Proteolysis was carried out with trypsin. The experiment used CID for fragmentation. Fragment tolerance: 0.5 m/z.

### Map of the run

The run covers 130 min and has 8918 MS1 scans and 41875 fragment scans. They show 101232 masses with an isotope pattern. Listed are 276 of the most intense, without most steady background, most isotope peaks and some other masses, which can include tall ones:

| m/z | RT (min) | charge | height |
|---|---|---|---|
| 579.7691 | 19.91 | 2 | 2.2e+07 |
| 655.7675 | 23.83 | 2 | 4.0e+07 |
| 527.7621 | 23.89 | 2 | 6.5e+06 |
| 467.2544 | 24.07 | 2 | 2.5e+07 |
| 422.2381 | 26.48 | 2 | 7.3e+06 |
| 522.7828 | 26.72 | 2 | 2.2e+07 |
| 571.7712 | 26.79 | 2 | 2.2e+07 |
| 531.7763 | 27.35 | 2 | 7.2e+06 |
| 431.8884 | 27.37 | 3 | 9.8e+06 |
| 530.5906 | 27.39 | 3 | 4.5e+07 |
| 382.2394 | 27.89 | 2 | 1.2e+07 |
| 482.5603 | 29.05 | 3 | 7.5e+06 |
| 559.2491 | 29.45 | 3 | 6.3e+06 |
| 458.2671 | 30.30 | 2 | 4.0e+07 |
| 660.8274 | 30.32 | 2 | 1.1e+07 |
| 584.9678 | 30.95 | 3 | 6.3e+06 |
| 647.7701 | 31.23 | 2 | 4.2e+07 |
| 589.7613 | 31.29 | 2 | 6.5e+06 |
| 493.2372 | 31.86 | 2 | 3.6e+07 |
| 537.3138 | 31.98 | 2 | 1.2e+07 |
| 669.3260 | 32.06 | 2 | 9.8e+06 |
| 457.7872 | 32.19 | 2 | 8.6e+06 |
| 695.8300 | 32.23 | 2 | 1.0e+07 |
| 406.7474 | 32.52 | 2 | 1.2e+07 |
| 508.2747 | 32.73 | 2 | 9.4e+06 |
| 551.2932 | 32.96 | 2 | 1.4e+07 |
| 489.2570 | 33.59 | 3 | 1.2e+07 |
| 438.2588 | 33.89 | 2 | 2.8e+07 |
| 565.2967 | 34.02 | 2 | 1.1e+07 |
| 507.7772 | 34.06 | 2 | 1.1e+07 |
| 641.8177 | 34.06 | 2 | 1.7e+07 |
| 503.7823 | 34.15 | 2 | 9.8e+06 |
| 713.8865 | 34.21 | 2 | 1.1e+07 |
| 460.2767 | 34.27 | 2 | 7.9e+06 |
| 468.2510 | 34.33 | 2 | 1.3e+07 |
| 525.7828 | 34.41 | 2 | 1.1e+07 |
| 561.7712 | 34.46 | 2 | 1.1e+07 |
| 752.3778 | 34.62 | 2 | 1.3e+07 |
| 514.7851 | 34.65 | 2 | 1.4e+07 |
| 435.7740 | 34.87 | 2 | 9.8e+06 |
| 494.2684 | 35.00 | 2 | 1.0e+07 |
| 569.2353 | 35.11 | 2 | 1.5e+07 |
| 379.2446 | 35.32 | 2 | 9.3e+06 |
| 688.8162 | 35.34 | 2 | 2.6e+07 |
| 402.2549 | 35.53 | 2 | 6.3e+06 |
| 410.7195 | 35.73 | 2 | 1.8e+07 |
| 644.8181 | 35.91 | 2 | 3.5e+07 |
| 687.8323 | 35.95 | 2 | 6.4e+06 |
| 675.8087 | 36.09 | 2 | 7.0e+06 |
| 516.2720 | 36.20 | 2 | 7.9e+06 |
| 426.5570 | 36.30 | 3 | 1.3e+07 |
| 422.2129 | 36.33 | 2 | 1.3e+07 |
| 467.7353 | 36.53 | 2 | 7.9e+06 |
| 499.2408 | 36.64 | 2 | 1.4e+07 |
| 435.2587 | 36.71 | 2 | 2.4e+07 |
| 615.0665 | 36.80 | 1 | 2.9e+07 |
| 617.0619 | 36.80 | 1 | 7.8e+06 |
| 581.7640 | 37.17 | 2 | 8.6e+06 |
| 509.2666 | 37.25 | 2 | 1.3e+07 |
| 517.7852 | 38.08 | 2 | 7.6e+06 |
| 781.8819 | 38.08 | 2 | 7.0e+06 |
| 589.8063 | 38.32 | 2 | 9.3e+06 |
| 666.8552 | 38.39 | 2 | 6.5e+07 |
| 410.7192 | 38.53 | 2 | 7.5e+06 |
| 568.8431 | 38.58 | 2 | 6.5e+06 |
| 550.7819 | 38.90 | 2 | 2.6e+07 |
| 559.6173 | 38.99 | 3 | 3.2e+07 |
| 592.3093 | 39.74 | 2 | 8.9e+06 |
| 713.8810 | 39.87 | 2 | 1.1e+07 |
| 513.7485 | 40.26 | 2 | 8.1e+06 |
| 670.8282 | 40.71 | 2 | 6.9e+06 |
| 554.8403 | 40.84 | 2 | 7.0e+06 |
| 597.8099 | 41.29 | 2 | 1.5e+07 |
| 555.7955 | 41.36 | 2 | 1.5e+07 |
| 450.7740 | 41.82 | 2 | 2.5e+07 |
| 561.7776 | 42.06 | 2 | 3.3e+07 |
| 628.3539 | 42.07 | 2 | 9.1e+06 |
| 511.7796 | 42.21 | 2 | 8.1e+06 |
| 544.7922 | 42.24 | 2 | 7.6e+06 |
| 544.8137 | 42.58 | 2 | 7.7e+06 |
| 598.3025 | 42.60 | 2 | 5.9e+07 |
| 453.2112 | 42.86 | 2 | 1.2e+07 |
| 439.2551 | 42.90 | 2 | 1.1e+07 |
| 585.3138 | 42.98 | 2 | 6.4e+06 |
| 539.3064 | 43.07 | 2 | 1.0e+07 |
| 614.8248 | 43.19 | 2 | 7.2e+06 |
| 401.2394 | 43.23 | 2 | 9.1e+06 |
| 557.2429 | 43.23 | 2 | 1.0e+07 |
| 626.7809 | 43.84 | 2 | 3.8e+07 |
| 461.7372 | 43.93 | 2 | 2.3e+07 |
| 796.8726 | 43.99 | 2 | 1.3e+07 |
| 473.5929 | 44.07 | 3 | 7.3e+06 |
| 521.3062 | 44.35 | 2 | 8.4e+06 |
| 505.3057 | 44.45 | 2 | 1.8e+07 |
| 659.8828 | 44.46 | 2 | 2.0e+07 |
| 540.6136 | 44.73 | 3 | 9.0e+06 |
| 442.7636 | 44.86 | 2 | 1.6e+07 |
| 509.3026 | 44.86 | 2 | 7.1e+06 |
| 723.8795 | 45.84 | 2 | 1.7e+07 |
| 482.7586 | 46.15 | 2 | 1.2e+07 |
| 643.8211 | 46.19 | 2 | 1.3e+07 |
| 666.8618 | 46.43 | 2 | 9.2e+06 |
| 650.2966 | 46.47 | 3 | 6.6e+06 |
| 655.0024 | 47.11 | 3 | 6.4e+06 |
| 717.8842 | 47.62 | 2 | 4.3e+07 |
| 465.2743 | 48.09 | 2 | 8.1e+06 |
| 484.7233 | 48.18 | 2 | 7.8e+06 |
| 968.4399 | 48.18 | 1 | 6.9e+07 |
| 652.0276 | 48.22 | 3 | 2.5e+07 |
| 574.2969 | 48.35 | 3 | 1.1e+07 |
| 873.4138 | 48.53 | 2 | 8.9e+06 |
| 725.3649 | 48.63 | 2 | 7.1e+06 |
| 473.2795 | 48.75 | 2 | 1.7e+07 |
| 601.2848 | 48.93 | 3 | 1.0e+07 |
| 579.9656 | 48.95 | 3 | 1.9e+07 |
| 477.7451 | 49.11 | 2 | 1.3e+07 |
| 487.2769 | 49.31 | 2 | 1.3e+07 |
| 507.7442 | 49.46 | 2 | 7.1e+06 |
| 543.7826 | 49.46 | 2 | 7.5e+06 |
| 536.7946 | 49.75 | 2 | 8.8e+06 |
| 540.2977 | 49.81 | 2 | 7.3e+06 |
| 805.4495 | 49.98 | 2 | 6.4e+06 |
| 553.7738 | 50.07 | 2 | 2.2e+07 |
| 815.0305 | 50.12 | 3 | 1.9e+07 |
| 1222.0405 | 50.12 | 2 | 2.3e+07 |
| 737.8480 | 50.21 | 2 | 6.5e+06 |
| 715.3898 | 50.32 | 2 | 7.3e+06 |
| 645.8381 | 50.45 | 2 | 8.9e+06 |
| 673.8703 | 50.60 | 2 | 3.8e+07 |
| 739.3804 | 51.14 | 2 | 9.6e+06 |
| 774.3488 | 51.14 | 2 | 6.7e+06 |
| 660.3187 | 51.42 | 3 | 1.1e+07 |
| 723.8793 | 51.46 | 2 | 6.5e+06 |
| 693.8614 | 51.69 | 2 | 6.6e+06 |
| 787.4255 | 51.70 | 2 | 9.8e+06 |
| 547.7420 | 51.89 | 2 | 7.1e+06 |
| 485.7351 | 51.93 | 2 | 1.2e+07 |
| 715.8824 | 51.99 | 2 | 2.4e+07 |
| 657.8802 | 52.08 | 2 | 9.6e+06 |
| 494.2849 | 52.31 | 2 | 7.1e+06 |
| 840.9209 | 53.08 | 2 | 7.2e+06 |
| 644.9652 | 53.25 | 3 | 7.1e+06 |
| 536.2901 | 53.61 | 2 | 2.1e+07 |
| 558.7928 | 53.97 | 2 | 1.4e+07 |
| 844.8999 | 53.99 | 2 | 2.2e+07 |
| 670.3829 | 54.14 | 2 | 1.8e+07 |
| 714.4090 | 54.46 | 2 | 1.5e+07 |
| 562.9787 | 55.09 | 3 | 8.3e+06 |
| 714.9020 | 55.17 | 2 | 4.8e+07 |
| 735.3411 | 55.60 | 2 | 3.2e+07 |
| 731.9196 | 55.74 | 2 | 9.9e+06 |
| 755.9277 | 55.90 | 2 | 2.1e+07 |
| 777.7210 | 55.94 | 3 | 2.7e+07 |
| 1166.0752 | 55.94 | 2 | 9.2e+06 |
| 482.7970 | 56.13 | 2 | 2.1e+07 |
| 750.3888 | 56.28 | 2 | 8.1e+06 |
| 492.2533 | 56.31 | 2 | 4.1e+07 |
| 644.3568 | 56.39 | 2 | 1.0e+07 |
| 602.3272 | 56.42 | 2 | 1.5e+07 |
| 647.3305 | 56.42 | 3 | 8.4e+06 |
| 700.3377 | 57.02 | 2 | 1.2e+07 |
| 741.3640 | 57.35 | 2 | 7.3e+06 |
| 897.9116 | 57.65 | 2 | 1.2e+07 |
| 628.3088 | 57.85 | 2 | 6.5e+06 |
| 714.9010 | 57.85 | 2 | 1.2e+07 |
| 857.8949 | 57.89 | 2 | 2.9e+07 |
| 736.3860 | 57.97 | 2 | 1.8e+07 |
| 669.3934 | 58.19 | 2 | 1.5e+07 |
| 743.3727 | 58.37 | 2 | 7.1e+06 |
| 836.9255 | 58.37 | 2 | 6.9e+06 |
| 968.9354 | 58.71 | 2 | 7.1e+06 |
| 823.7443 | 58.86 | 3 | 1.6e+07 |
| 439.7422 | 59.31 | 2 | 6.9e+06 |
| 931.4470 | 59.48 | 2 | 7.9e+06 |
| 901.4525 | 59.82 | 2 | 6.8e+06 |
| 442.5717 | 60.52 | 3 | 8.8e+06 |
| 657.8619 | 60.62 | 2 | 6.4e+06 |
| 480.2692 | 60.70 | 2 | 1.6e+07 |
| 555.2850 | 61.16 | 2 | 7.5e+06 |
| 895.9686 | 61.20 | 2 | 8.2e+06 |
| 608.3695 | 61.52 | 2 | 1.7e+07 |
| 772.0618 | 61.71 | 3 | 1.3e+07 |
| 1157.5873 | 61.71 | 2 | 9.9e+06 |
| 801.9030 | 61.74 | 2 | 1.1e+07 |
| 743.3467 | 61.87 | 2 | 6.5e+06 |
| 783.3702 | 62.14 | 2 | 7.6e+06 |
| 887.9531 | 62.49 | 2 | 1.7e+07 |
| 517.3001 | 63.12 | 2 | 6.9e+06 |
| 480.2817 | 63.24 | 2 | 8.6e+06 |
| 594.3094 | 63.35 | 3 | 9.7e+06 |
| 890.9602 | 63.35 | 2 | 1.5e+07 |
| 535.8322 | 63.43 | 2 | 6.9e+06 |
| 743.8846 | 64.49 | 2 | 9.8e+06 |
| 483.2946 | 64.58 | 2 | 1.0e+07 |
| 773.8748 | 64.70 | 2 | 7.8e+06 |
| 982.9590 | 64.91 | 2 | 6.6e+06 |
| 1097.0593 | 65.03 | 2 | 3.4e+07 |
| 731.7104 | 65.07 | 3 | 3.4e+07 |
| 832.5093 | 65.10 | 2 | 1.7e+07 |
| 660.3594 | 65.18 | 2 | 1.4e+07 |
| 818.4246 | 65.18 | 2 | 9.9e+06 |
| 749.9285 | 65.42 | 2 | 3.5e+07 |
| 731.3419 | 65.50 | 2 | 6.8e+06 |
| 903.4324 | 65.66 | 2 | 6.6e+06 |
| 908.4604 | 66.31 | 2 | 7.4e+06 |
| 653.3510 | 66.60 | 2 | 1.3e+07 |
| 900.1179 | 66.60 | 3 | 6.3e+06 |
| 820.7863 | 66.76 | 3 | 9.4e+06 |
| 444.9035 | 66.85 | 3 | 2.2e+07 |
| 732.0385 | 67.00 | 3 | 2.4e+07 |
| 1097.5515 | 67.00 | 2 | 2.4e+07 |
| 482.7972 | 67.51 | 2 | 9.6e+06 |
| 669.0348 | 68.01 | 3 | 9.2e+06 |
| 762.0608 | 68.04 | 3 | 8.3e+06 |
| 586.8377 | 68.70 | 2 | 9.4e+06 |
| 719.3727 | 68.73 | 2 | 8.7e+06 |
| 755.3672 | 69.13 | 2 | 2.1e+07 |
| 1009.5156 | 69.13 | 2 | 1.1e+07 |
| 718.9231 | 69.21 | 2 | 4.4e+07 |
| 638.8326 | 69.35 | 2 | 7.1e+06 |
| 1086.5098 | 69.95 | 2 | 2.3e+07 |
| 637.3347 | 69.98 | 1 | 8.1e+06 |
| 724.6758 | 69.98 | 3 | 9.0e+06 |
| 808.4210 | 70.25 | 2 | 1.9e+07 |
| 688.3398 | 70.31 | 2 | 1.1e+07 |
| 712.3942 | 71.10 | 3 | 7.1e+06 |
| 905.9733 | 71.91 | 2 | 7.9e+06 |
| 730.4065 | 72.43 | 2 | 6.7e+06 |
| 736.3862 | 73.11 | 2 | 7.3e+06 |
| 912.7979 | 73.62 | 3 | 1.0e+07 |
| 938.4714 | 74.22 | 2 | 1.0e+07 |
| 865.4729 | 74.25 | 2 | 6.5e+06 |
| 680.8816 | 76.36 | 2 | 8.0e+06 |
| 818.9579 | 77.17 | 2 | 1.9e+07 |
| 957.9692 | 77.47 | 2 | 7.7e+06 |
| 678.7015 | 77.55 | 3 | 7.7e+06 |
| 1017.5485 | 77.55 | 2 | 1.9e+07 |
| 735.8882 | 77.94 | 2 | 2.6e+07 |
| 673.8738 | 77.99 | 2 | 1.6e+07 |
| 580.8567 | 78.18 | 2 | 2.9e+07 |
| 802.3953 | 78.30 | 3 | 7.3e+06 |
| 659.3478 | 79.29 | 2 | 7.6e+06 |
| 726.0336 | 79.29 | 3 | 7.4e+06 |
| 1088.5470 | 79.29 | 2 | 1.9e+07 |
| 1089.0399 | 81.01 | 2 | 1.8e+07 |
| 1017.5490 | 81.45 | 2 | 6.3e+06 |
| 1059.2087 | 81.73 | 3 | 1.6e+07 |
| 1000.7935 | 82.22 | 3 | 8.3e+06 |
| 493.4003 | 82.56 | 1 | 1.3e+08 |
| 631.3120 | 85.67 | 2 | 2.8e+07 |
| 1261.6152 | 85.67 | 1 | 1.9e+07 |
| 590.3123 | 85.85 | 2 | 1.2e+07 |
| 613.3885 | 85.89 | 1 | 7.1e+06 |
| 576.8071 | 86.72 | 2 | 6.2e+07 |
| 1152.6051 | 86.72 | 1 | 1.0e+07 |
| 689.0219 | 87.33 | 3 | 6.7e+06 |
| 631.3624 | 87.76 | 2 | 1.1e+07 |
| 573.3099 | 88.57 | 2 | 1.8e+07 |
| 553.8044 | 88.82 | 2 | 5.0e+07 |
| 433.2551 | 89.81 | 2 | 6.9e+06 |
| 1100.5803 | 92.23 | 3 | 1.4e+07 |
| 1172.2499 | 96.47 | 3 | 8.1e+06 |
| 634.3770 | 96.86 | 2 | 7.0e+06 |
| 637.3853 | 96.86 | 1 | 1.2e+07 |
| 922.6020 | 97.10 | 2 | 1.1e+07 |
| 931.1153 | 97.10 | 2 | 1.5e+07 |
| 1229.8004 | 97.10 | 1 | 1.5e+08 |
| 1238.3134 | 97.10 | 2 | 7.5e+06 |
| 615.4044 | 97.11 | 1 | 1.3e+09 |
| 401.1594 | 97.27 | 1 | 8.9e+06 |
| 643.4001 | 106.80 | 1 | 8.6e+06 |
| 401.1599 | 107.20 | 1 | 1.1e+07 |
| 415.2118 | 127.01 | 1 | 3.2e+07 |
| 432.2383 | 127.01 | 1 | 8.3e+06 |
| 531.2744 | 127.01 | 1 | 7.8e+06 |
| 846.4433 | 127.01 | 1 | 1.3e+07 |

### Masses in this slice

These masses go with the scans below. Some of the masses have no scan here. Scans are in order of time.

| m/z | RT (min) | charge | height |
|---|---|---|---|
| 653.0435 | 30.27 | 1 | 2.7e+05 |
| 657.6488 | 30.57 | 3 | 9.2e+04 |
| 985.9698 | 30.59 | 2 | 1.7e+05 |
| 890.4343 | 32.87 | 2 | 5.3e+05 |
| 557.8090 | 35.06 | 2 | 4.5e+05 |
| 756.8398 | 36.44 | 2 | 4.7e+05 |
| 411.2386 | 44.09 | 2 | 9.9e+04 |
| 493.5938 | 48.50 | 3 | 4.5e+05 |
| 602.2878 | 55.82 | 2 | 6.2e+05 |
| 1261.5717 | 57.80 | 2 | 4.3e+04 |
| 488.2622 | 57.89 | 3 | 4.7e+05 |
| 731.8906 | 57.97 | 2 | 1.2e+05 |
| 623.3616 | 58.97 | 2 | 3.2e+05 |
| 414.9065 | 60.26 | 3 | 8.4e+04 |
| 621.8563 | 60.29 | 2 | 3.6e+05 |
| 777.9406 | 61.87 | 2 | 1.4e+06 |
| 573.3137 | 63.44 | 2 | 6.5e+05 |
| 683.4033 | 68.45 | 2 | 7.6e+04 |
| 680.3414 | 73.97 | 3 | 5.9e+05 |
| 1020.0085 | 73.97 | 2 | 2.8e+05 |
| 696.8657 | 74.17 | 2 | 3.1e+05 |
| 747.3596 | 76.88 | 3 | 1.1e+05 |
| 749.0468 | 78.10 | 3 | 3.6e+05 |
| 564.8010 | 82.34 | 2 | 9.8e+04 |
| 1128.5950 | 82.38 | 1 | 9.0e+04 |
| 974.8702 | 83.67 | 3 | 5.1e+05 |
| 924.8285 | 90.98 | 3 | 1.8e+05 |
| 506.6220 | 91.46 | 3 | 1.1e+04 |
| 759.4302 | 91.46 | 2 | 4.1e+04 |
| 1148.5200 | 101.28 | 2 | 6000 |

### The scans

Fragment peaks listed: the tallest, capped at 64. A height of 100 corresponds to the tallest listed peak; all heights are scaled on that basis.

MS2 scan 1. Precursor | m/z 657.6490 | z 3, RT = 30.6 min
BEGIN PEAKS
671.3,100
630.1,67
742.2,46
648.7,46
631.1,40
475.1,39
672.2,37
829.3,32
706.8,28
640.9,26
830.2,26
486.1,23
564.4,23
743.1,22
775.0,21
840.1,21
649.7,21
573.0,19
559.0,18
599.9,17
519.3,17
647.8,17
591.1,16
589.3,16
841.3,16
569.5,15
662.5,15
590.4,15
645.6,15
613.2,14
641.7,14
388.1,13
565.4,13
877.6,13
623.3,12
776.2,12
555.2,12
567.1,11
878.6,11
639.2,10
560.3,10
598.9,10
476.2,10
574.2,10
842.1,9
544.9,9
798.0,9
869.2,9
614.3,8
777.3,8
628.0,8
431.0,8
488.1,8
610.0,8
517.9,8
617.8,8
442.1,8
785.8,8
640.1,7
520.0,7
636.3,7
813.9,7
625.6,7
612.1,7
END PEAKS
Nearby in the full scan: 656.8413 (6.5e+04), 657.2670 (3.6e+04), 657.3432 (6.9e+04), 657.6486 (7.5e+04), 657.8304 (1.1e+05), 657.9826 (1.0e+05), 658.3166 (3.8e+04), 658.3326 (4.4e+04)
Explained peaks: [(431.0, "y5"), (488.1, "b5"), (559.0, "b6"), (589.3, "y7"), (598.9, "b13++"), (612.1, "b7-H2O"), (630.1, "b7"), (671.3, "y15++"), (706.8, "y16++"), (742.2, "y17++"), (785.8, "y18++")]
Peptide: AAEESAAPPAATEGEASAAAAK
Confidence in the match: high

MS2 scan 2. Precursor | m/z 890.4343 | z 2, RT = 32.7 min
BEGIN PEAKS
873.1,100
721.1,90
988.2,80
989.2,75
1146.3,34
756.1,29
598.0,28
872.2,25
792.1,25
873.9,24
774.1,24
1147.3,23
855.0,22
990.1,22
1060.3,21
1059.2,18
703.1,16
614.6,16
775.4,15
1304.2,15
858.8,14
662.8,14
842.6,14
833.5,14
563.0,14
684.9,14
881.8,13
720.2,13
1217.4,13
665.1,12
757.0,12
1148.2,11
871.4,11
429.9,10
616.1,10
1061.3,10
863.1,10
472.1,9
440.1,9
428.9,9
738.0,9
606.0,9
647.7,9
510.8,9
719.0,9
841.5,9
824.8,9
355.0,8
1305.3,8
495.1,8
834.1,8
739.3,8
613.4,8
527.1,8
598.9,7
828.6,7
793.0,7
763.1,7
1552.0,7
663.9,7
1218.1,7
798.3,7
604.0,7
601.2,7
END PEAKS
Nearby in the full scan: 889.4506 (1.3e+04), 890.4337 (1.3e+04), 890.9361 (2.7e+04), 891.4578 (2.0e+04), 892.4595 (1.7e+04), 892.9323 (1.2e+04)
Explained peaks: [(563.0, "b6 or y5"), (606.0, "a7"), (616.1, "b7-H2O"), (719.0, "y7"), (721.1, "b8"), (774.1, "b9-H2O"), (775.4, "y17++"), (792.1, "b9"), (793.0, "b9 M+1"), (988.2, "y10"), (1059.2, "y11"), (1061.3, "b12"), (1146.3, "y12"), (1147.3, "y12 M+1"), (1217.4, "y13")]
Peptide: ETSSASASAPATGVTSDIK
Confidence in the match: very high

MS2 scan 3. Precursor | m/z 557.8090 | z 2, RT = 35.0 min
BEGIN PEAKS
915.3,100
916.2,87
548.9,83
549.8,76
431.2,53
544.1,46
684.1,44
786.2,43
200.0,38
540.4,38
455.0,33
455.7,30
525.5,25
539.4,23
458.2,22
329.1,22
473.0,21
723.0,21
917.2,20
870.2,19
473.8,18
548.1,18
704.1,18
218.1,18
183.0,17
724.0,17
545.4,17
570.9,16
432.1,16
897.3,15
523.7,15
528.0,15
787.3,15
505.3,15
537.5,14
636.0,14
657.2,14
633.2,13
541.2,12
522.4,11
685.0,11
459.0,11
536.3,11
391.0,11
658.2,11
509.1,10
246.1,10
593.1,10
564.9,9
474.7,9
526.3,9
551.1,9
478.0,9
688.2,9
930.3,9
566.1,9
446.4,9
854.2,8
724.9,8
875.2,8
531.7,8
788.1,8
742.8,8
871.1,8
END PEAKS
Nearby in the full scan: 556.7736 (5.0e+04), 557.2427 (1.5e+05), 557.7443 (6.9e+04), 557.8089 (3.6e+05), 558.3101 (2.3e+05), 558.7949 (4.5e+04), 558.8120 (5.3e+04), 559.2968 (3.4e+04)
Explained peaks: [(183.0, "b2-NH3"), (200.0, "b2"), (218.1, "y2"), (329.1, "b3"), (458.2, "b4"), (522.4, "y9++"), (544.1, "y5"), (548.9, "prec-H2O++"), (657.2, "y6"), (786.2, "y7"), (787.3, "y7 M+1"), (897.3, "b8"), (915.3, "y8")]
Peptide: AQEELVQVAK
Confidence in the match: very high

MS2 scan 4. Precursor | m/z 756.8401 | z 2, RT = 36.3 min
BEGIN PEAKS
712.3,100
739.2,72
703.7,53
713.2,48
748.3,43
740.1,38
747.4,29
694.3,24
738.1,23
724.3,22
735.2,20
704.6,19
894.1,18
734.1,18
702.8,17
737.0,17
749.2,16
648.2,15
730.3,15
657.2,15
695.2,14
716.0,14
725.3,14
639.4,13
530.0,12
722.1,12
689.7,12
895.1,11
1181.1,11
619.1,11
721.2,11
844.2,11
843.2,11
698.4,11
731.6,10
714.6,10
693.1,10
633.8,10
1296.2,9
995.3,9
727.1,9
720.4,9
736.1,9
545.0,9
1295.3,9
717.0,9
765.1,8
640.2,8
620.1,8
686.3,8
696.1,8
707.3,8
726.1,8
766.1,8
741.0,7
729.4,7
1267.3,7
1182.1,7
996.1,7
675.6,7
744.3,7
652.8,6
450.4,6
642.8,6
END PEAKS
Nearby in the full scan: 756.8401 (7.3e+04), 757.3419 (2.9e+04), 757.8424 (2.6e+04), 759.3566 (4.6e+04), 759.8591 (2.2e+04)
Explained peaks: [(619.1, "y6"), (694.3, "b6"), (712.3, "b13++"), (730.3, "y7-H2O"), (747.4, "b7-H2O"), (748.3, "y7"), (749.2, "y7 M+1"), (995.3, "b9"), (996.1, "b9 M+1")]
Peptide: WGHLEAAETDANQA
Confidence in the match: very high

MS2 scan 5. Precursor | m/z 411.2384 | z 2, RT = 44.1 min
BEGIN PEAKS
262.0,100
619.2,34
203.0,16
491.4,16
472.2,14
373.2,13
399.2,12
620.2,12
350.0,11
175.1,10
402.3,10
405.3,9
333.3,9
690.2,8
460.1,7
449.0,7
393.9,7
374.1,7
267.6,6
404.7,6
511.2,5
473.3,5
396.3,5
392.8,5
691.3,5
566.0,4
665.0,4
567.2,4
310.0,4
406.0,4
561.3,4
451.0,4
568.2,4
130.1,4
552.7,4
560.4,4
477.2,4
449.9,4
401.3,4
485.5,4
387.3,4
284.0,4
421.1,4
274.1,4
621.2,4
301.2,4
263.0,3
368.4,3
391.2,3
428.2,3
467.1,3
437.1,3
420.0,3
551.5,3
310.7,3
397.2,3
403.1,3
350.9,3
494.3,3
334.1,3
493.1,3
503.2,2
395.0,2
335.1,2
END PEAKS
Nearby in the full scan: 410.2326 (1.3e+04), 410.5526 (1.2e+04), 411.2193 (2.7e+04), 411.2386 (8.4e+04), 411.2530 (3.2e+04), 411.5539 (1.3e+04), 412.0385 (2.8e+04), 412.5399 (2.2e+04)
Explained peaks: [(175.1, "y1 or a2"), (203.0, "b2"), (274.1, "y2"), (350.0, "b3"), (350.9, "b3 M+1"), (373.2, "y3"), (402.3, "prec-H2O++"), (449.0, "b4"), (472.2, "y4"), (473.3, "y4 M+1"), (619.2, "y5"), (620.2, "y5 M+1")]
Peptide: MAFVVVR
Confidence in the match: high

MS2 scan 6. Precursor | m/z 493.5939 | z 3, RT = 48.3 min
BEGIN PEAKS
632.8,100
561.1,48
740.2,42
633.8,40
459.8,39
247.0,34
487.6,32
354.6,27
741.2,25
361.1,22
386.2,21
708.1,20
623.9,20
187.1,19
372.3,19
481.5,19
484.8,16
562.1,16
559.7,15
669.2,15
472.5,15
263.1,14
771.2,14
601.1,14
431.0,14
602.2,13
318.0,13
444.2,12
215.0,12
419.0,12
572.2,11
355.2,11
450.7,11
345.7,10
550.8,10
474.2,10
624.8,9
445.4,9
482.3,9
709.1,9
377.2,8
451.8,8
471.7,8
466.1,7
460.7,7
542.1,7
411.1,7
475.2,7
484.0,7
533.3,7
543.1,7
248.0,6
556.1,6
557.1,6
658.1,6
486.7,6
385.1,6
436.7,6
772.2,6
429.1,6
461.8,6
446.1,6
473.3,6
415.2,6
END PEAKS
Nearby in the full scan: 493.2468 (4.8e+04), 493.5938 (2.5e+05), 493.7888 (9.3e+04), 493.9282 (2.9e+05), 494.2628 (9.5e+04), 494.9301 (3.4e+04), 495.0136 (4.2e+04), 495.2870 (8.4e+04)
Explained peaks: [(215.0, "b2"), (354.6, "y5++"), (361.1, "y2"), (377.2, "b7-H2O++"), (386.2, "b7++"), (411.1, "y6++"), (450.7, "b8-H2O++"), (459.8, "b8++ or y11+++"), (474.2, "y3"), (487.6, "prec-H2O+++"), (550.8, "b10-H2O++"), (559.7, "b10++ or y9-H2O++"), (561.1, "y4"), (562.1, "y4 M+1"), (601.1, "b5"), (632.8, "y10++"), (658.1, "b6"), (708.1, "y5"), (709.1, "y5 M+1"), (771.2, "b7"), (772.2, "b7 M+1")]
Peptide: TIKEEGLM[Oxidation]SLWR
Confidence in the match: very high

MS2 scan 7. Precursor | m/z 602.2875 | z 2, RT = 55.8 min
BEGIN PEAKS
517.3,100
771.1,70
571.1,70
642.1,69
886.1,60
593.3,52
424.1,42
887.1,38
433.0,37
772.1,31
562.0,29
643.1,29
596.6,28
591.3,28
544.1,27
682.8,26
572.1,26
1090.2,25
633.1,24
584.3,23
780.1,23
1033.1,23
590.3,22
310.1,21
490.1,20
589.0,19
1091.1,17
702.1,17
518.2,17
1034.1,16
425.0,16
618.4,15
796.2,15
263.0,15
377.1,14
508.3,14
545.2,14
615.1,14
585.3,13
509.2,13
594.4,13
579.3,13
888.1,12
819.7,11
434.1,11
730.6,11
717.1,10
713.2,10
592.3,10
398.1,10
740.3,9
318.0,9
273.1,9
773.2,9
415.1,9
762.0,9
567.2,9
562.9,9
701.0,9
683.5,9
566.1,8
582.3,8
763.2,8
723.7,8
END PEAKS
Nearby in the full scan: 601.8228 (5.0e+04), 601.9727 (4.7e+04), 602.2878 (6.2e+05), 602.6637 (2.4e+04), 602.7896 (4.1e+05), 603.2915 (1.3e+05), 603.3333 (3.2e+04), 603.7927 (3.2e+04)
Explained peaks: [(310.1, "y2"), (318.0, "b3"), (415.1, "b4-H2O"), (424.1, "y3"), (425.0, "y3 M+1"), (433.0, "b4"), (434.1, "b4 M+1"), (517.3, "y8++"), (544.1, "b5-H2O"), (562.0, "b5"), (562.9, "b5 M+1"), (571.1, "y4"), (572.1, "y4 M+1"), (593.3, "prec-H2O++"), (615.1, "b6-H2O"), (633.1, "b6"), (642.1, "y5"), (643.1, "y5 M+1"), (771.1, "y6"), (772.1, "y6 M+1"), (780.1, "b7"), (886.1, "y7"), (887.1, "y7 M+1"), (1033.1, "y8"), (1034.1, "y8 M+1"), (1090.2, "y9"), (1091.1, "y9 M+1")]
Peptide: LGFDEAFNYK
Confidence in the match: very high

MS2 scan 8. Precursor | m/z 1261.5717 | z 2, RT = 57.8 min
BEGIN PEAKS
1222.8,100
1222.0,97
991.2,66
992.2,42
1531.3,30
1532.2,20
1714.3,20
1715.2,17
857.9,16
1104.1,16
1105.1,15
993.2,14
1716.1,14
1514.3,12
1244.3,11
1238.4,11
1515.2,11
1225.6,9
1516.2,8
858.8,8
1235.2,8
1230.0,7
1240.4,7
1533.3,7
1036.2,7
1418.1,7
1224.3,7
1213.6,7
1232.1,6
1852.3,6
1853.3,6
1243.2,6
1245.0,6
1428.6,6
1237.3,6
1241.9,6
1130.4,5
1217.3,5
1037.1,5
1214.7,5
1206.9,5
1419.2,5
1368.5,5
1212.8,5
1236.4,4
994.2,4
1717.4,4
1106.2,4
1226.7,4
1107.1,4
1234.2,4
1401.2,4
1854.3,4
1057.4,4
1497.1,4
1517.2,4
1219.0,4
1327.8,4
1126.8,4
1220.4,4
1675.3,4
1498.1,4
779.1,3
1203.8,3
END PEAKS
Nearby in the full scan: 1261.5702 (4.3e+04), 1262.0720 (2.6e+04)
Explained peaks: [(779.1, "y7"), (991.2, "y9"), (992.2, "y9 M+1"), (1104.1, "y10"), (1237.3, "b11-H2O"), (1238.4, "b11-NH3"), (1368.5, "y12"), (1401.2, "b12-NH3"), (1514.3, "b13-NH3"), (1515.2, "b13-NH3 M+1"), (1531.3, "b13"), (1532.2, "b13 M+1")]
Peptide: NAIQNEPEEETYIPDTVDMASR
Confidence in the match: high

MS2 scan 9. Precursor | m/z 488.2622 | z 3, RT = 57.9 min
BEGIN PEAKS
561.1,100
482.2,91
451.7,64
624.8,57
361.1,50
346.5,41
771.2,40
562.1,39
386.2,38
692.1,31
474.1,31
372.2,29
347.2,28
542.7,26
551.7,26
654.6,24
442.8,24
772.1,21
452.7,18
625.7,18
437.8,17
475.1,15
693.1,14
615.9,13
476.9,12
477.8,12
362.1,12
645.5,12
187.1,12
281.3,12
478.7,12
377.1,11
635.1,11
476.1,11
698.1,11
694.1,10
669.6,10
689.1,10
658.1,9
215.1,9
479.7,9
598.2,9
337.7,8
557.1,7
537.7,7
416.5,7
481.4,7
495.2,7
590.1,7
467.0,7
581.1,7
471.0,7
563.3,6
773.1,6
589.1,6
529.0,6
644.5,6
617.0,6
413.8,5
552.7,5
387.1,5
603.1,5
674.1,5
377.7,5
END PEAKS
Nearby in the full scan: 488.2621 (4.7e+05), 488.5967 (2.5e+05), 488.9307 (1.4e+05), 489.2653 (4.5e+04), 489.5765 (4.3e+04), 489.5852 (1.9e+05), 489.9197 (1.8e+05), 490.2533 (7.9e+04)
Compared with scan 6, the neutral mass is about 16.00 Da lighter. The peaks in common include that scan's b6, b7, b7++, y2, y3 and y4. Shifted by that mass, divided by the ion's charge: that scan's y5 to 692.1, y5++ to 346.5, y10++ to 624.8.
Explained peaks: [(346.5, "y5++"), (361.1, "y2"), (362.1, "y2 M+1"), (377.1, "b7-H2O++"), (386.2, "b7++"), (442.8, "b8-H2O++"), (451.7, "b8++"), (474.1, "y3"), (482.2, "prec-H2O+++"), (495.2, "b9++"), (542.7, "b10-H2O++"), (551.7, "b10++ or y9-H2O++"), (561.1, "y4"), (562.1, "y4 M+1"), (624.8, "y10++"), (658.1, "b6"), (674.1, "y5-H2O"), (692.1, "y5"), (693.1, "y5 M+1"), (771.2, "b7"), (772.1, "b7 M+1")]
Peptide: TIKEEGLMSLWR
Confidence in the match: very high

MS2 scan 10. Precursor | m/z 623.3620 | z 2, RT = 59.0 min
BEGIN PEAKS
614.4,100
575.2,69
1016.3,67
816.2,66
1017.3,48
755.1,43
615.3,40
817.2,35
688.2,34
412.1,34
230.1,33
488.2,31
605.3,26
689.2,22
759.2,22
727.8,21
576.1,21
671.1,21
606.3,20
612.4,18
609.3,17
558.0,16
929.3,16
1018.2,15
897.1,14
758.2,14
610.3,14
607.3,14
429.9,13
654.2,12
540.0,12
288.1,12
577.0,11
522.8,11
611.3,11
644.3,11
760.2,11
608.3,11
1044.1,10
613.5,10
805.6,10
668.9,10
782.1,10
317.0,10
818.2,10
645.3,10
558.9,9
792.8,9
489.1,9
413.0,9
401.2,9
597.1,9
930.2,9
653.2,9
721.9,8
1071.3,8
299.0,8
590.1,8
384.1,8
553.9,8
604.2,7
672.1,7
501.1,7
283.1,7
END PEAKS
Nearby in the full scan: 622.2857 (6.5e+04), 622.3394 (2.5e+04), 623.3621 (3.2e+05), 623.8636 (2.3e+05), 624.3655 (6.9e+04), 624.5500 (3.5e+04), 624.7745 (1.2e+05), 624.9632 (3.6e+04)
Explained peaks: [(230.1, "b2"), (288.1, "y2"), (299.0, "b3-H2O"), (317.0, "b3"), (384.1, "y3-NH3"), (401.2, "y3"), (412.1, "b4-H2O"), (429.9, "b4"), (488.2, "y4"), (489.1, "y4 M+1"), (540.0, "b6-H2O"), (558.0, "b6"), (575.2, "y5"), (576.1, "y5 M+1"), (614.4, "prec-H2O++"), (653.2, "b7-H2O"), (654.2, "b7-NH3"), (671.1, "b7"), (672.1, "b7 M+1"), (688.2, "y6"), (758.2, "b8"), (759.2, "y7"), (760.2, "y7 M+1"), (816.2, "y8"), (817.2, "y8 M+1"), (929.3, "y9"), (930.2, "y9 M+1"), (1016.3, "y10"), (1017.3, "y10 M+1"), (1071.3, "b11")]
Peptide: TQSLGAISSLIR
Confidence in the match: very high

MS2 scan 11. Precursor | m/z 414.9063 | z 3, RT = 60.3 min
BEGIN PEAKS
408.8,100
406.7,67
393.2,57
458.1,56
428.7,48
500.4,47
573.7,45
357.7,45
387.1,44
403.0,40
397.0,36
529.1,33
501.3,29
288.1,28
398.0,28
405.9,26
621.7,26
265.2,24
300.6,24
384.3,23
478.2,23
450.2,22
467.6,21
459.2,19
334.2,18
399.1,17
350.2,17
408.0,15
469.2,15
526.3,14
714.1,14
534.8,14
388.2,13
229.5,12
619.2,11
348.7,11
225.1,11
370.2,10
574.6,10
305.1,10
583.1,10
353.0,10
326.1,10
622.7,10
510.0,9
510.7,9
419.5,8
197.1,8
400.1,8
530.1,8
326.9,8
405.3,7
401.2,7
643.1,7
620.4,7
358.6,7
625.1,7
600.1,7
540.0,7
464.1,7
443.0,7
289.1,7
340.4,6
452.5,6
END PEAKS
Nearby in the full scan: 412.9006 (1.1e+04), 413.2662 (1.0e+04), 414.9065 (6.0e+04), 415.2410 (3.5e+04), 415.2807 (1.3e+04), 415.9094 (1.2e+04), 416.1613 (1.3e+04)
Explained peaks: [(265.2, "y5++"), (288.1, "y2"), (300.6, "y6++"), (326.1, "b3-H2O"), (350.2, "y7++"), (357.7, "b7++"), (387.1, "y3"), (388.2, "y3 M+1"), (393.2, "b8++"), (408.8, "prec-H2O+++"), (428.7, "b9++"), (450.2, "y9++"), (458.1, "y4"), (459.2, "y4 M+1"), (478.2, "b10++"), (529.1, "y5"), (530.1, "y5 M+1"), (534.8, "b11++"), (600.1, "y6"), (643.1, "b6")]
Peptide: EITAEVAAAVLR
Confidence in the match: very high

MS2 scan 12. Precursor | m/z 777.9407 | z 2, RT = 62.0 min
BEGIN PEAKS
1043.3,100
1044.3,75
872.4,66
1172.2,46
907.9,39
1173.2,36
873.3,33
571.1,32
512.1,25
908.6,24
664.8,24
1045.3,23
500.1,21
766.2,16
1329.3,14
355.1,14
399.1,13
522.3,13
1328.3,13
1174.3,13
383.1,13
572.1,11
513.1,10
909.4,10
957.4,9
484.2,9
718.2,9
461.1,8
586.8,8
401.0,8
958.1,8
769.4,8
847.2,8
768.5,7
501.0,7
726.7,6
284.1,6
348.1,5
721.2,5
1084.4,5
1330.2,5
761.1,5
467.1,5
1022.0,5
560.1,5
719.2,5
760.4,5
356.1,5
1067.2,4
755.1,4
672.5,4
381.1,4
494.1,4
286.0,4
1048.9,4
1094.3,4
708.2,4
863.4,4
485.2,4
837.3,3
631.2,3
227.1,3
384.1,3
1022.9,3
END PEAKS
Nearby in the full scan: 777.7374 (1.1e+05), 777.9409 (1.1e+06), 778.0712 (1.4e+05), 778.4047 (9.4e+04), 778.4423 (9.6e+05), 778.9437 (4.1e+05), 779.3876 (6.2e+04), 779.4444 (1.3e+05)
Explained peaks: [(227.1, "b2"), (284.1, "b3"), (348.1, "y4"), (355.1, "a4"), (383.1, "b4"), (384.1, "b4 M+1"), (461.1, "y5"), (484.2, "a5"), (494.1, "b5-H2O"), (512.1, "b5"), (513.1, "b5 M+1"), (522.3, "y11++"), (560.1, "y6"), (586.8, "y12++"), (631.2, "y7"), (664.8, "y14++"), (708.2, "b7"), (718.2, "y8"), (719.2, "y8 M+1"), (721.2, "y15++"), (837.3, "b8"), (847.2, "y9"), (1043.3, "y11"), (1044.3, "y11 M+1"), (1094.3, "b11"), (1172.2, "y12"), (1173.2, "y12 M+1"), (1328.3, "y14")]
Peptide: LIGVEPVESAVLSGGK
Confidence in the match: very high

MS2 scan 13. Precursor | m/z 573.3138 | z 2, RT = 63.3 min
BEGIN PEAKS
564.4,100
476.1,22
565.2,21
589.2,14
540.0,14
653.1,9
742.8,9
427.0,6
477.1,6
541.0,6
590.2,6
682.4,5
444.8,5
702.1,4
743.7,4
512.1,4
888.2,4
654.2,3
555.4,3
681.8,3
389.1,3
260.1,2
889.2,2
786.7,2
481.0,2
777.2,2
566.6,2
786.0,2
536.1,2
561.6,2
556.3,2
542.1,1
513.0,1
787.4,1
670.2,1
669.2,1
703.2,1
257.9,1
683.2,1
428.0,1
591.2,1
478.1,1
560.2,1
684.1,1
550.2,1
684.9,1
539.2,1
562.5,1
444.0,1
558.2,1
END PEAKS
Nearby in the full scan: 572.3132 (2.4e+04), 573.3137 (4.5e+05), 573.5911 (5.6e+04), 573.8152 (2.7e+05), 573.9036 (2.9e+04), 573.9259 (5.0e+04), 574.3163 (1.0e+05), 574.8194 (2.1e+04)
Explained peaks: [(260.1, "y2"), (389.1, "y3"), (427.0, "b3-NH3"), (428.0, "b3-NH3 M+1"), (444.8, "y7++"), (476.1, "y4"), (477.1, "y4 M+1"), (540.0, "b4-NH3"), (541.0, "b4-NH3 M+1"), (564.4, "prec-H2O++"), (589.2, "y5"), (590.2, "y5 M+1"), (653.1, "b5-NH3"), (654.2, "b5-NH3 M+1"), (702.1, "y6"), (703.2, "y6 M+1"), (888.2, "y7"), (889.2, "y7 M+1")]
Peptide: QEWLLSELK
Confidence in the match: very high

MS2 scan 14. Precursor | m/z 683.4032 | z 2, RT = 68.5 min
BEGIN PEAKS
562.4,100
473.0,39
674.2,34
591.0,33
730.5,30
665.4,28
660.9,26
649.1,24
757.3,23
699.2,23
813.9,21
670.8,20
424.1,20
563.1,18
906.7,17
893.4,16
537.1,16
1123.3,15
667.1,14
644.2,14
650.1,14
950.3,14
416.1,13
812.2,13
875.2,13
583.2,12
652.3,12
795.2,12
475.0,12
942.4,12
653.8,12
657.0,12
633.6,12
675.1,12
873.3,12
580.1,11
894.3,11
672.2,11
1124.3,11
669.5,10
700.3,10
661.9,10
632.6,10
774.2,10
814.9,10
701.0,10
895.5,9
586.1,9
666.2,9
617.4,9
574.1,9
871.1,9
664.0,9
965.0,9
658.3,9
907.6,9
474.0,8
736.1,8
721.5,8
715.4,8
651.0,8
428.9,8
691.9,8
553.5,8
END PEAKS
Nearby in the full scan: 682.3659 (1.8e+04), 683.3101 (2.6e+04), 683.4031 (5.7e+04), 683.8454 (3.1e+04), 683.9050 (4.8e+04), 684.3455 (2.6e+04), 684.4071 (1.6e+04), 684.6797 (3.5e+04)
Explained peaks: [(416.1, "y4"), (473.0, "y5"), (474.0, "y5 M+1"), (562.4, "y11++"), (586.1, "y6"), (649.1, "b6-H2O"), (667.1, "b6"), (674.2, "prec-H2O++"), (699.2, "y7"), (700.3, "y7 M+1"), (812.2, "y8"), (893.4, "b8"), (894.3, "b8 M+1"), (950.3, "b9"), (1123.3, "y11"), (1124.3, "y11 M+1")]
Peptide: EIPTLILIGPDGK
Confidence in the match: very high

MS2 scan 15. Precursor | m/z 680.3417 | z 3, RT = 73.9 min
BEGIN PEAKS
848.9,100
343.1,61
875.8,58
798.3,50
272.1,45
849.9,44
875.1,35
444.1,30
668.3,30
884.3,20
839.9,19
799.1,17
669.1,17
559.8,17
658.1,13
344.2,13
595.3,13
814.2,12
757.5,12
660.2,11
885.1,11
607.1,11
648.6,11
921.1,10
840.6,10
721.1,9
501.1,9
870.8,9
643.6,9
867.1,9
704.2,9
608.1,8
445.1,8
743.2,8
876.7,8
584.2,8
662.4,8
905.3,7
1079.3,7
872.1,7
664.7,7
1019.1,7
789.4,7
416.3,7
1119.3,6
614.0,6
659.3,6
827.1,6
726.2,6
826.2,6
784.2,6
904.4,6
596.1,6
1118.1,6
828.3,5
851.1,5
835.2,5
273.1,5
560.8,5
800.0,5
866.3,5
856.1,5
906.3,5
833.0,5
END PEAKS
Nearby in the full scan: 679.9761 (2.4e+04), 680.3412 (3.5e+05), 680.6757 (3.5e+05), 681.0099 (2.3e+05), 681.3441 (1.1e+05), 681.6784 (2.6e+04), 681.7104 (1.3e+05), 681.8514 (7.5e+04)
Explained peaks: [(272.1, "y2"), (343.1, "y3"), (444.1, "y4"), (445.1, "y4 M+1"), (501.1, "b5"), (559.8, "b10++"), (584.2, "y10++"), (595.3, "b11++"), (607.1, "y5"), (614.0, "b6"), (648.6, "y11++"), (660.2, "b12++"), (704.2, "y6-NH3 or y12-H2O++"), (721.1, "y6"), (726.2, "b7-NH3"), (743.2, "b7"), (798.3, "b14++"), (839.9, "b15-H2O++"), (848.9, "b15++"), (872.1, "b8"), (875.1, "b16-H2O++"), (884.3, "b16++"), (921.1, "y8"), (1019.1, "b9")]
Peptide: LNSSVLEEFVAENYTAPR
Confidence in the match: high

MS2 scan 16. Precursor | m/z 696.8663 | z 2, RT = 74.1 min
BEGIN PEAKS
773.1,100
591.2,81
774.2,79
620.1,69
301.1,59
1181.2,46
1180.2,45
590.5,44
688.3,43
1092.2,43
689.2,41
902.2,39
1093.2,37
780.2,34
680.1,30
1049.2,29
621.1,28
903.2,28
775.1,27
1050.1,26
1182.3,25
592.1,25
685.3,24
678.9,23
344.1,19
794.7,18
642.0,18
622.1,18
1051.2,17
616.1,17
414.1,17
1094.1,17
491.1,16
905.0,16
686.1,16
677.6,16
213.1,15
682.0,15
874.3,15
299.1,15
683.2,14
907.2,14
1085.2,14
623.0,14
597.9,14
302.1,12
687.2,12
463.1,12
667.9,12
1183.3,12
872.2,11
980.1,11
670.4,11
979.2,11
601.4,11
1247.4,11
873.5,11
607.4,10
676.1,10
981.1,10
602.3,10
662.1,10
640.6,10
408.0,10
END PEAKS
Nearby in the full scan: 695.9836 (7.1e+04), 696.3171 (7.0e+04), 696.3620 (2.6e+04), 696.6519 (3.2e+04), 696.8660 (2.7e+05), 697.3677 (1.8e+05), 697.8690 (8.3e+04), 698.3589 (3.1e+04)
Explained peaks: [(213.1, "b2"), (301.1, "y3"), (344.1, "b3"), (414.1, "y4"), (463.1, "a4"), (491.1, "b4"), (591.2, "y10++"), (620.1, "b5"), (621.1, "b5 M+1"), (676.1, "y6"), (773.1, "y7"), (902.2, "y8"), (903.2, "y8 M+1"), (979.2, "b8"), (1049.2, "y9"), (1092.2, "b9"), (1093.2, "b9 M+1"), (1180.2, "y10")]
Peptide: IVMFEPFDLPGK
Confidence in the match: very high

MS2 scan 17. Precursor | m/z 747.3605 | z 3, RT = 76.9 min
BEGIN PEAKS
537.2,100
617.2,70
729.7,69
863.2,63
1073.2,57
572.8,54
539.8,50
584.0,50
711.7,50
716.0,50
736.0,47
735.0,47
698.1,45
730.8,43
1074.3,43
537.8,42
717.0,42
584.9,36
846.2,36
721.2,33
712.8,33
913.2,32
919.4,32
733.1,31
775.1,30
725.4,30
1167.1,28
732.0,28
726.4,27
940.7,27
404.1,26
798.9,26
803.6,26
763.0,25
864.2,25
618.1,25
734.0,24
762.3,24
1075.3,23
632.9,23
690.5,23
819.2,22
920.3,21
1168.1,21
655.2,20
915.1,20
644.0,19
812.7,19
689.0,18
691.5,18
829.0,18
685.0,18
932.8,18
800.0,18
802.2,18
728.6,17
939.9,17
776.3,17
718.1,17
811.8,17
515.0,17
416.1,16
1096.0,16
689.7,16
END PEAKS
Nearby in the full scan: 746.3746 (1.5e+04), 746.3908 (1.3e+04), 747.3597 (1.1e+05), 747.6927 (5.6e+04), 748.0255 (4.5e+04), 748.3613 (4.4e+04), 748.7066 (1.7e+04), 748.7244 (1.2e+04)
Explained peaks: [(404.1, "y3"), (416.1, "b4"), (515.0, "b5"), (537.2, "y9++"), (572.8, "y10++"), (584.0, "b11++"), (617.2, "y5"), (618.1, "y5 M+1"), (632.9, "b12++"), (644.0, "b6"), (698.1, "y12++ or y6-H2O"), (733.1, "y13++"), (763.0, "b14++"), (775.1, "b7"), (776.3, "b7 M+1"), (798.9, "y14++"), (812.7, "b15++"), (846.2, "b8"), (863.2, "y7"), (864.2, "y7 M+1"), (913.2, "y16++"), (919.4, "b17++")]
Peptide: NSDVVEMASYAPLFVNVNDR
Confidence in the match: very high

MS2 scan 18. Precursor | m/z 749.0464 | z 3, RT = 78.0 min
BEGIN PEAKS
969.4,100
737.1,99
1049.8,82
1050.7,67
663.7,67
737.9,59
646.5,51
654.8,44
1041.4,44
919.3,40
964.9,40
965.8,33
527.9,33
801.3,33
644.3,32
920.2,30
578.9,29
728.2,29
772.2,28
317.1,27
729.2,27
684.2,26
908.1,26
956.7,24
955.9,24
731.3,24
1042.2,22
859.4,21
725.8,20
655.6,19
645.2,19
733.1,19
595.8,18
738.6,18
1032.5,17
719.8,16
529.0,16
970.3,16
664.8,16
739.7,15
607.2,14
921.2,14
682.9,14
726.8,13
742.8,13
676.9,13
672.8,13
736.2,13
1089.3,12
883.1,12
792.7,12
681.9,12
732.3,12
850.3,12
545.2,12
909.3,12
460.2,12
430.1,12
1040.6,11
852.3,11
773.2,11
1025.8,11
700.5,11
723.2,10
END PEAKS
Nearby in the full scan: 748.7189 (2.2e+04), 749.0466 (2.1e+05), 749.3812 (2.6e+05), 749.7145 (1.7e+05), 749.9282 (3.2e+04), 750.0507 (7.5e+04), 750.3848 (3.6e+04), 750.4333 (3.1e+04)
Explained peaks: [(317.1, "y3"), (430.1, "y4"), (460.2, "y8++"), (527.9, "b4 or b10++"), (545.2, "y10++"), (578.9, "b11++"), (595.8, "y11++"), (607.2, "b12++ or b5-H2O"), (644.3, "y6"), (654.8, "b13-H2O++"), (663.7, "b13++"), (681.9, "y13++ or b6"), (737.1, "b14++"), (738.6, "y14++"), (772.2, "y7"), (773.2, "y7 M+1"), (801.3, "b15++"), (859.4, "y17++"), (883.1, "b8"), (908.1, "b17++"), (919.3, "y8"), (920.2, "y8 M+1"), (955.9, "b18-H2O++"), (964.9, "b18++"), (1032.5, "y9"), (1049.8, "b20++"), (1089.3, "y10")]
Peptide: HQDFPGSNN[Deamidated]GTGLFQTIIGLK
Confidence in the match: high
Other contenders: HQDFPGSN[Deamidated]NGTGLFQTIIGLK - very low

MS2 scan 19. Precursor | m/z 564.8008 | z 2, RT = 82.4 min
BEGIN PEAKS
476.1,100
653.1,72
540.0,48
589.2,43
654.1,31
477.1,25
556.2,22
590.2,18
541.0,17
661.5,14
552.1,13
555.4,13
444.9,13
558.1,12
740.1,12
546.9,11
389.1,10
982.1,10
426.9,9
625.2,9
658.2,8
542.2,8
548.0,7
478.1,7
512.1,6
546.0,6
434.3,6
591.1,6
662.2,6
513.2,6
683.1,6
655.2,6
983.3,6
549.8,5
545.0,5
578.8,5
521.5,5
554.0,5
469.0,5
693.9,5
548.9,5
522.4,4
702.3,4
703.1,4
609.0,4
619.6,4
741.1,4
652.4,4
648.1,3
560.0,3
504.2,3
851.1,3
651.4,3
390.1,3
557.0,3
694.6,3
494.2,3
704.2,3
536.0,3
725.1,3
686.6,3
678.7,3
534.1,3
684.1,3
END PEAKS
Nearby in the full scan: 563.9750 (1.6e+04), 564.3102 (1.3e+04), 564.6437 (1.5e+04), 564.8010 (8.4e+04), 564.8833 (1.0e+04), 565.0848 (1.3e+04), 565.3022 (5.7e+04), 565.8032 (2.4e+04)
Against scan 13, the neutral mass is about 17.03 Da lighter. The peaks in common include that scan's y3, y4, y5, y6 and y7++.
Explained peaks: [(389.1, "y3"), (390.1, "y3 M+1"), (426.9, "b3"), (444.9, "y7++"), (476.1, "y4"), (477.1, "y4 M+1"), (540.0, "b4"), (541.0, "b4 M+1"), (589.2, "y5"), (590.2, "y5 M+1"), (653.1, "b5"), (654.1, "b5 M+1"), (702.3, "y6"), (740.1, "b6"), (741.1, "b6 M+1"), (851.1, "b7-H2O")]
Peptide: [Gln->pyro-Glu]-QEWLLSELK
Confidence in the match: high

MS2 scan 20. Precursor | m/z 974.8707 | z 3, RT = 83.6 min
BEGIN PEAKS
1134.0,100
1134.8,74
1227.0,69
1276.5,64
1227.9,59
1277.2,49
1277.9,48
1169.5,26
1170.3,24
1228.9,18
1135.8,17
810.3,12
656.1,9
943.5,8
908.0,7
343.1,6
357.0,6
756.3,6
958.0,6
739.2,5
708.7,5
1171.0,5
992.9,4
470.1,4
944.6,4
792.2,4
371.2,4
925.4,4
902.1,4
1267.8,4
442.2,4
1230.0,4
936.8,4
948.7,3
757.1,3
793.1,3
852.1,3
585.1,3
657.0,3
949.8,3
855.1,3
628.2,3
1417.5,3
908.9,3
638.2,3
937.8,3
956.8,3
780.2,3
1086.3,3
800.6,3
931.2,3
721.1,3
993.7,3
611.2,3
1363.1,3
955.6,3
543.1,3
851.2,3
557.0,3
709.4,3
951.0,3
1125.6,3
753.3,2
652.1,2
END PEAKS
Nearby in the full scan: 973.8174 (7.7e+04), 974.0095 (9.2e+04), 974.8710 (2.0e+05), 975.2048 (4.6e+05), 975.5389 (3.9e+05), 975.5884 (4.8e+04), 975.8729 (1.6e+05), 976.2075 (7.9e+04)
Explained peaks: [(371.2, "b4"), (470.1, "b5"), (585.1, "b6"), (611.2, "y5-NH3"), (628.2, "y5"), (638.2, "b7-H2O"), (656.1, "b7"), (657.0, "b7 M+1"), (739.2, "y6-NH3"), (753.3, "b8"), (756.3, "y6"), (757.1, "y6 M+1"), (943.5, "y17++"), (992.9, "y18++"), (1134.0, "y21++"), (1169.5, "y22++"), (1227.0, "y23++"), (1276.5, "y24++")]
Peptide: ISGIVDAPNAVATLAIPTSIFDQDIRPK
Confidence in the match: high

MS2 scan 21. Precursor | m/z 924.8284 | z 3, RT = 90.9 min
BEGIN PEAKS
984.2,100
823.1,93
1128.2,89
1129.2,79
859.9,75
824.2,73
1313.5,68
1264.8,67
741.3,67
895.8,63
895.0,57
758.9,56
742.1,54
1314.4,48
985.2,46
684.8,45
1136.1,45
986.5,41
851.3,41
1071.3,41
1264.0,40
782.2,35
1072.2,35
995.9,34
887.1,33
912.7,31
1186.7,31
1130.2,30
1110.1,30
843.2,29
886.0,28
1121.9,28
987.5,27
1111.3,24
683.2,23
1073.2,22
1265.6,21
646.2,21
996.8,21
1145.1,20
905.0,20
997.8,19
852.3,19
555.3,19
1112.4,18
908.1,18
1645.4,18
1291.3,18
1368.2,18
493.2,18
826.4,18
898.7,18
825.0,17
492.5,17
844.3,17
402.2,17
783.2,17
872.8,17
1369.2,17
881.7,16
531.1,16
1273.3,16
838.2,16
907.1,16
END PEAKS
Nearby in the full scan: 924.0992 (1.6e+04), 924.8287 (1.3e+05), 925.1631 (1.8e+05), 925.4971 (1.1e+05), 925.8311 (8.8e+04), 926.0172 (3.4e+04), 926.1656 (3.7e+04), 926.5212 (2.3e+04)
Explained peaks: [(402.2, "y4"), (492.5, "y9++"), (531.1, "y5"), (646.2, "y12++"), (683.2, "b7"), (684.8, "b14++"), (741.3, "b15++"), (782.2, "b8"), (783.2, "b8 M+1"), (823.1, "b16++"), (851.3, "b17++"), (887.1, "y8"), (895.0, "b18++"), (908.1, "b10-H2O"), (984.2, "y9"), (985.2, "y9 M+1"), (995.9, "y19++"), (1071.3, "y10"), (1072.2, "y10 M+1"), (1121.9, "b22++"), (1128.2, "y11"), (1129.2, "y11 M+1"), (1145.1, "y22++"), (1264.0, "b25++"), (1273.3, "y25++ or y12-H2O"), (1291.3, "y12"), (1313.5, "b26++")]
Peptide: ILSGIAQVGSAIEELYGSPQDIEGVVK
Confidence in the match: very high

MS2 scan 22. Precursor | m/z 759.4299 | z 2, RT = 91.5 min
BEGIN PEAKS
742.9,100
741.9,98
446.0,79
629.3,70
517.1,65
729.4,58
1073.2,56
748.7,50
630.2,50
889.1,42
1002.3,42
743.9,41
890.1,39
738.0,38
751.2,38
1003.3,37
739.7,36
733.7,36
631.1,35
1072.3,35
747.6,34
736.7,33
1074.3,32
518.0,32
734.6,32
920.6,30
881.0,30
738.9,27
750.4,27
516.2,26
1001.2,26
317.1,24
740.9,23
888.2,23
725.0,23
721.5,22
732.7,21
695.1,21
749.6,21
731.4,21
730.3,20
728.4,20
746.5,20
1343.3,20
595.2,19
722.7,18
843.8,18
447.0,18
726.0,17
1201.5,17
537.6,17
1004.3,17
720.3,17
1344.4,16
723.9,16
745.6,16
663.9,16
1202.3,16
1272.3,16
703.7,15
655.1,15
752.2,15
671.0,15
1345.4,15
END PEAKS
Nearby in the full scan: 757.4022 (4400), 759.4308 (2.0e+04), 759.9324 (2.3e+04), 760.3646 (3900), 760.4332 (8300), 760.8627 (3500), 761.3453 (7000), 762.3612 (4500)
Explained peaks: [(317.1, "y3"), (446.0, "y4"), (447.0, "y4 M+1"), (516.2, "b5"), (517.1, "y5"), (629.3, "b6 or y12++"), (750.4, "prec-H2O++"), (888.2, "b8"), (889.1, "y8"), (1001.2, "b9"), (1002.3, "y9"), (1072.3, "b10"), (1073.2, "y10"), (1074.3, "y10 M+1"), (1201.5, "b11"), (1202.3, "b11 M+1"), (1272.3, "b12")]
Peptide: FLLAAIQMIAEAAR
Confidence in the match: very high

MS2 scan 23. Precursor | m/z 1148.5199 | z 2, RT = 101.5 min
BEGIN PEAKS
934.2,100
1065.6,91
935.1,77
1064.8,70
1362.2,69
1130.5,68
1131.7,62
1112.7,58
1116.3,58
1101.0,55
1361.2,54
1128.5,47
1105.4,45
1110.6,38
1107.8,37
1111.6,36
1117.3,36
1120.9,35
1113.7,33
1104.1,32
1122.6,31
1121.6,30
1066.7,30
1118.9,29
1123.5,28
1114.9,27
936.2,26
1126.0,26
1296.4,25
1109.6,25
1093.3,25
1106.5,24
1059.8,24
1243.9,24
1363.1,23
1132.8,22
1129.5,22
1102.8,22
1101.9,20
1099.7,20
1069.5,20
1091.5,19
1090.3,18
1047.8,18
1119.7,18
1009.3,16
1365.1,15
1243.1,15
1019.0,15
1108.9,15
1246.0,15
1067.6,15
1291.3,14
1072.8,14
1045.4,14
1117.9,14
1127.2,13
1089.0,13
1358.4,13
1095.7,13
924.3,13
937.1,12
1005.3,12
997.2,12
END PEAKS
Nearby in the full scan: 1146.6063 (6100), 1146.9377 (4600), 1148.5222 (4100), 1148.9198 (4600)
Explained peaks: no assignments
Peptide: unidentified

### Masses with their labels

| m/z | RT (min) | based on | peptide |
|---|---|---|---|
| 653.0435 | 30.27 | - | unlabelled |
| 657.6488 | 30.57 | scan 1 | AAEESAAPPAATEGEASAAAAK |
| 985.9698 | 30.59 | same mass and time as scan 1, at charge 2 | AAEESAAPPAATEGEASAAAAK |
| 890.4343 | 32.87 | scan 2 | ETSSASASAPATGVTSDIK |
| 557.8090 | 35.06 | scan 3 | AQEELVQVAK |
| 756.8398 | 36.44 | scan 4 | WGHLEAAETDANQA |
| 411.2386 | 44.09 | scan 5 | MAFVVVR |
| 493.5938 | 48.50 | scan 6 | TIKEEGLM[Oxidation]SLWR |
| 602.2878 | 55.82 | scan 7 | LGFDEAFNYK |
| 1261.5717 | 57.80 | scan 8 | NAIQNEPEEETYIPDTVDMASR |
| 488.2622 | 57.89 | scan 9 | TIKEEGLMSLWR |
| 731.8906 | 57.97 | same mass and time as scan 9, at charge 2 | TIKEEGLMSLWR |
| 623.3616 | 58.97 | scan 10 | TQSLGAISSLIR |
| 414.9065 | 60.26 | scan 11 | EITAEVAAAVLR |
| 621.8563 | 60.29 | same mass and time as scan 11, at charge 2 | EITAEVAAAVLR |
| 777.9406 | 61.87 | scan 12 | LIGVEPVESAVLSGGK |
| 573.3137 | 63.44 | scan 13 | QEWLLSELK |
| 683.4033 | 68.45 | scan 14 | EIPTLILIGPDGK |
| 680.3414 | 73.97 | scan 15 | LNSSVLEEFVAENYTAPR |
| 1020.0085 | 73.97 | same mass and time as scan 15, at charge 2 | LNSSVLEEFVAENYTAPR |
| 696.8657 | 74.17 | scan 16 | IVMFEPFDLPGK |
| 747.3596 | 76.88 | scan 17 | NSDVVEMASYAPLFVNVNDR |
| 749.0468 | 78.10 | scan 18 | HQDFPGSNN[Deamidated]GTGLFQTIIGLK (site uncertain) |
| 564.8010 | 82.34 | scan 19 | [Gln->pyro-Glu]-QEWLLSELK |
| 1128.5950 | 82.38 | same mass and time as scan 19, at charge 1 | [Gln->pyro-Glu]-QEWLLSELK |
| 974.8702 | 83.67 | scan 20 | ISGIVDAPNAVATLAIPTSIFDQDIRPK |
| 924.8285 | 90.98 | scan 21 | ILSGIAQVGSAIEELYGSPQDIEGVVK |
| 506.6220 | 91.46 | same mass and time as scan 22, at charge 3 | FLLAAIQMIAEAAR |
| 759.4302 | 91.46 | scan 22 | FLLAAIQMIAEAAR |
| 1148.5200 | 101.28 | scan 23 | unlabelled |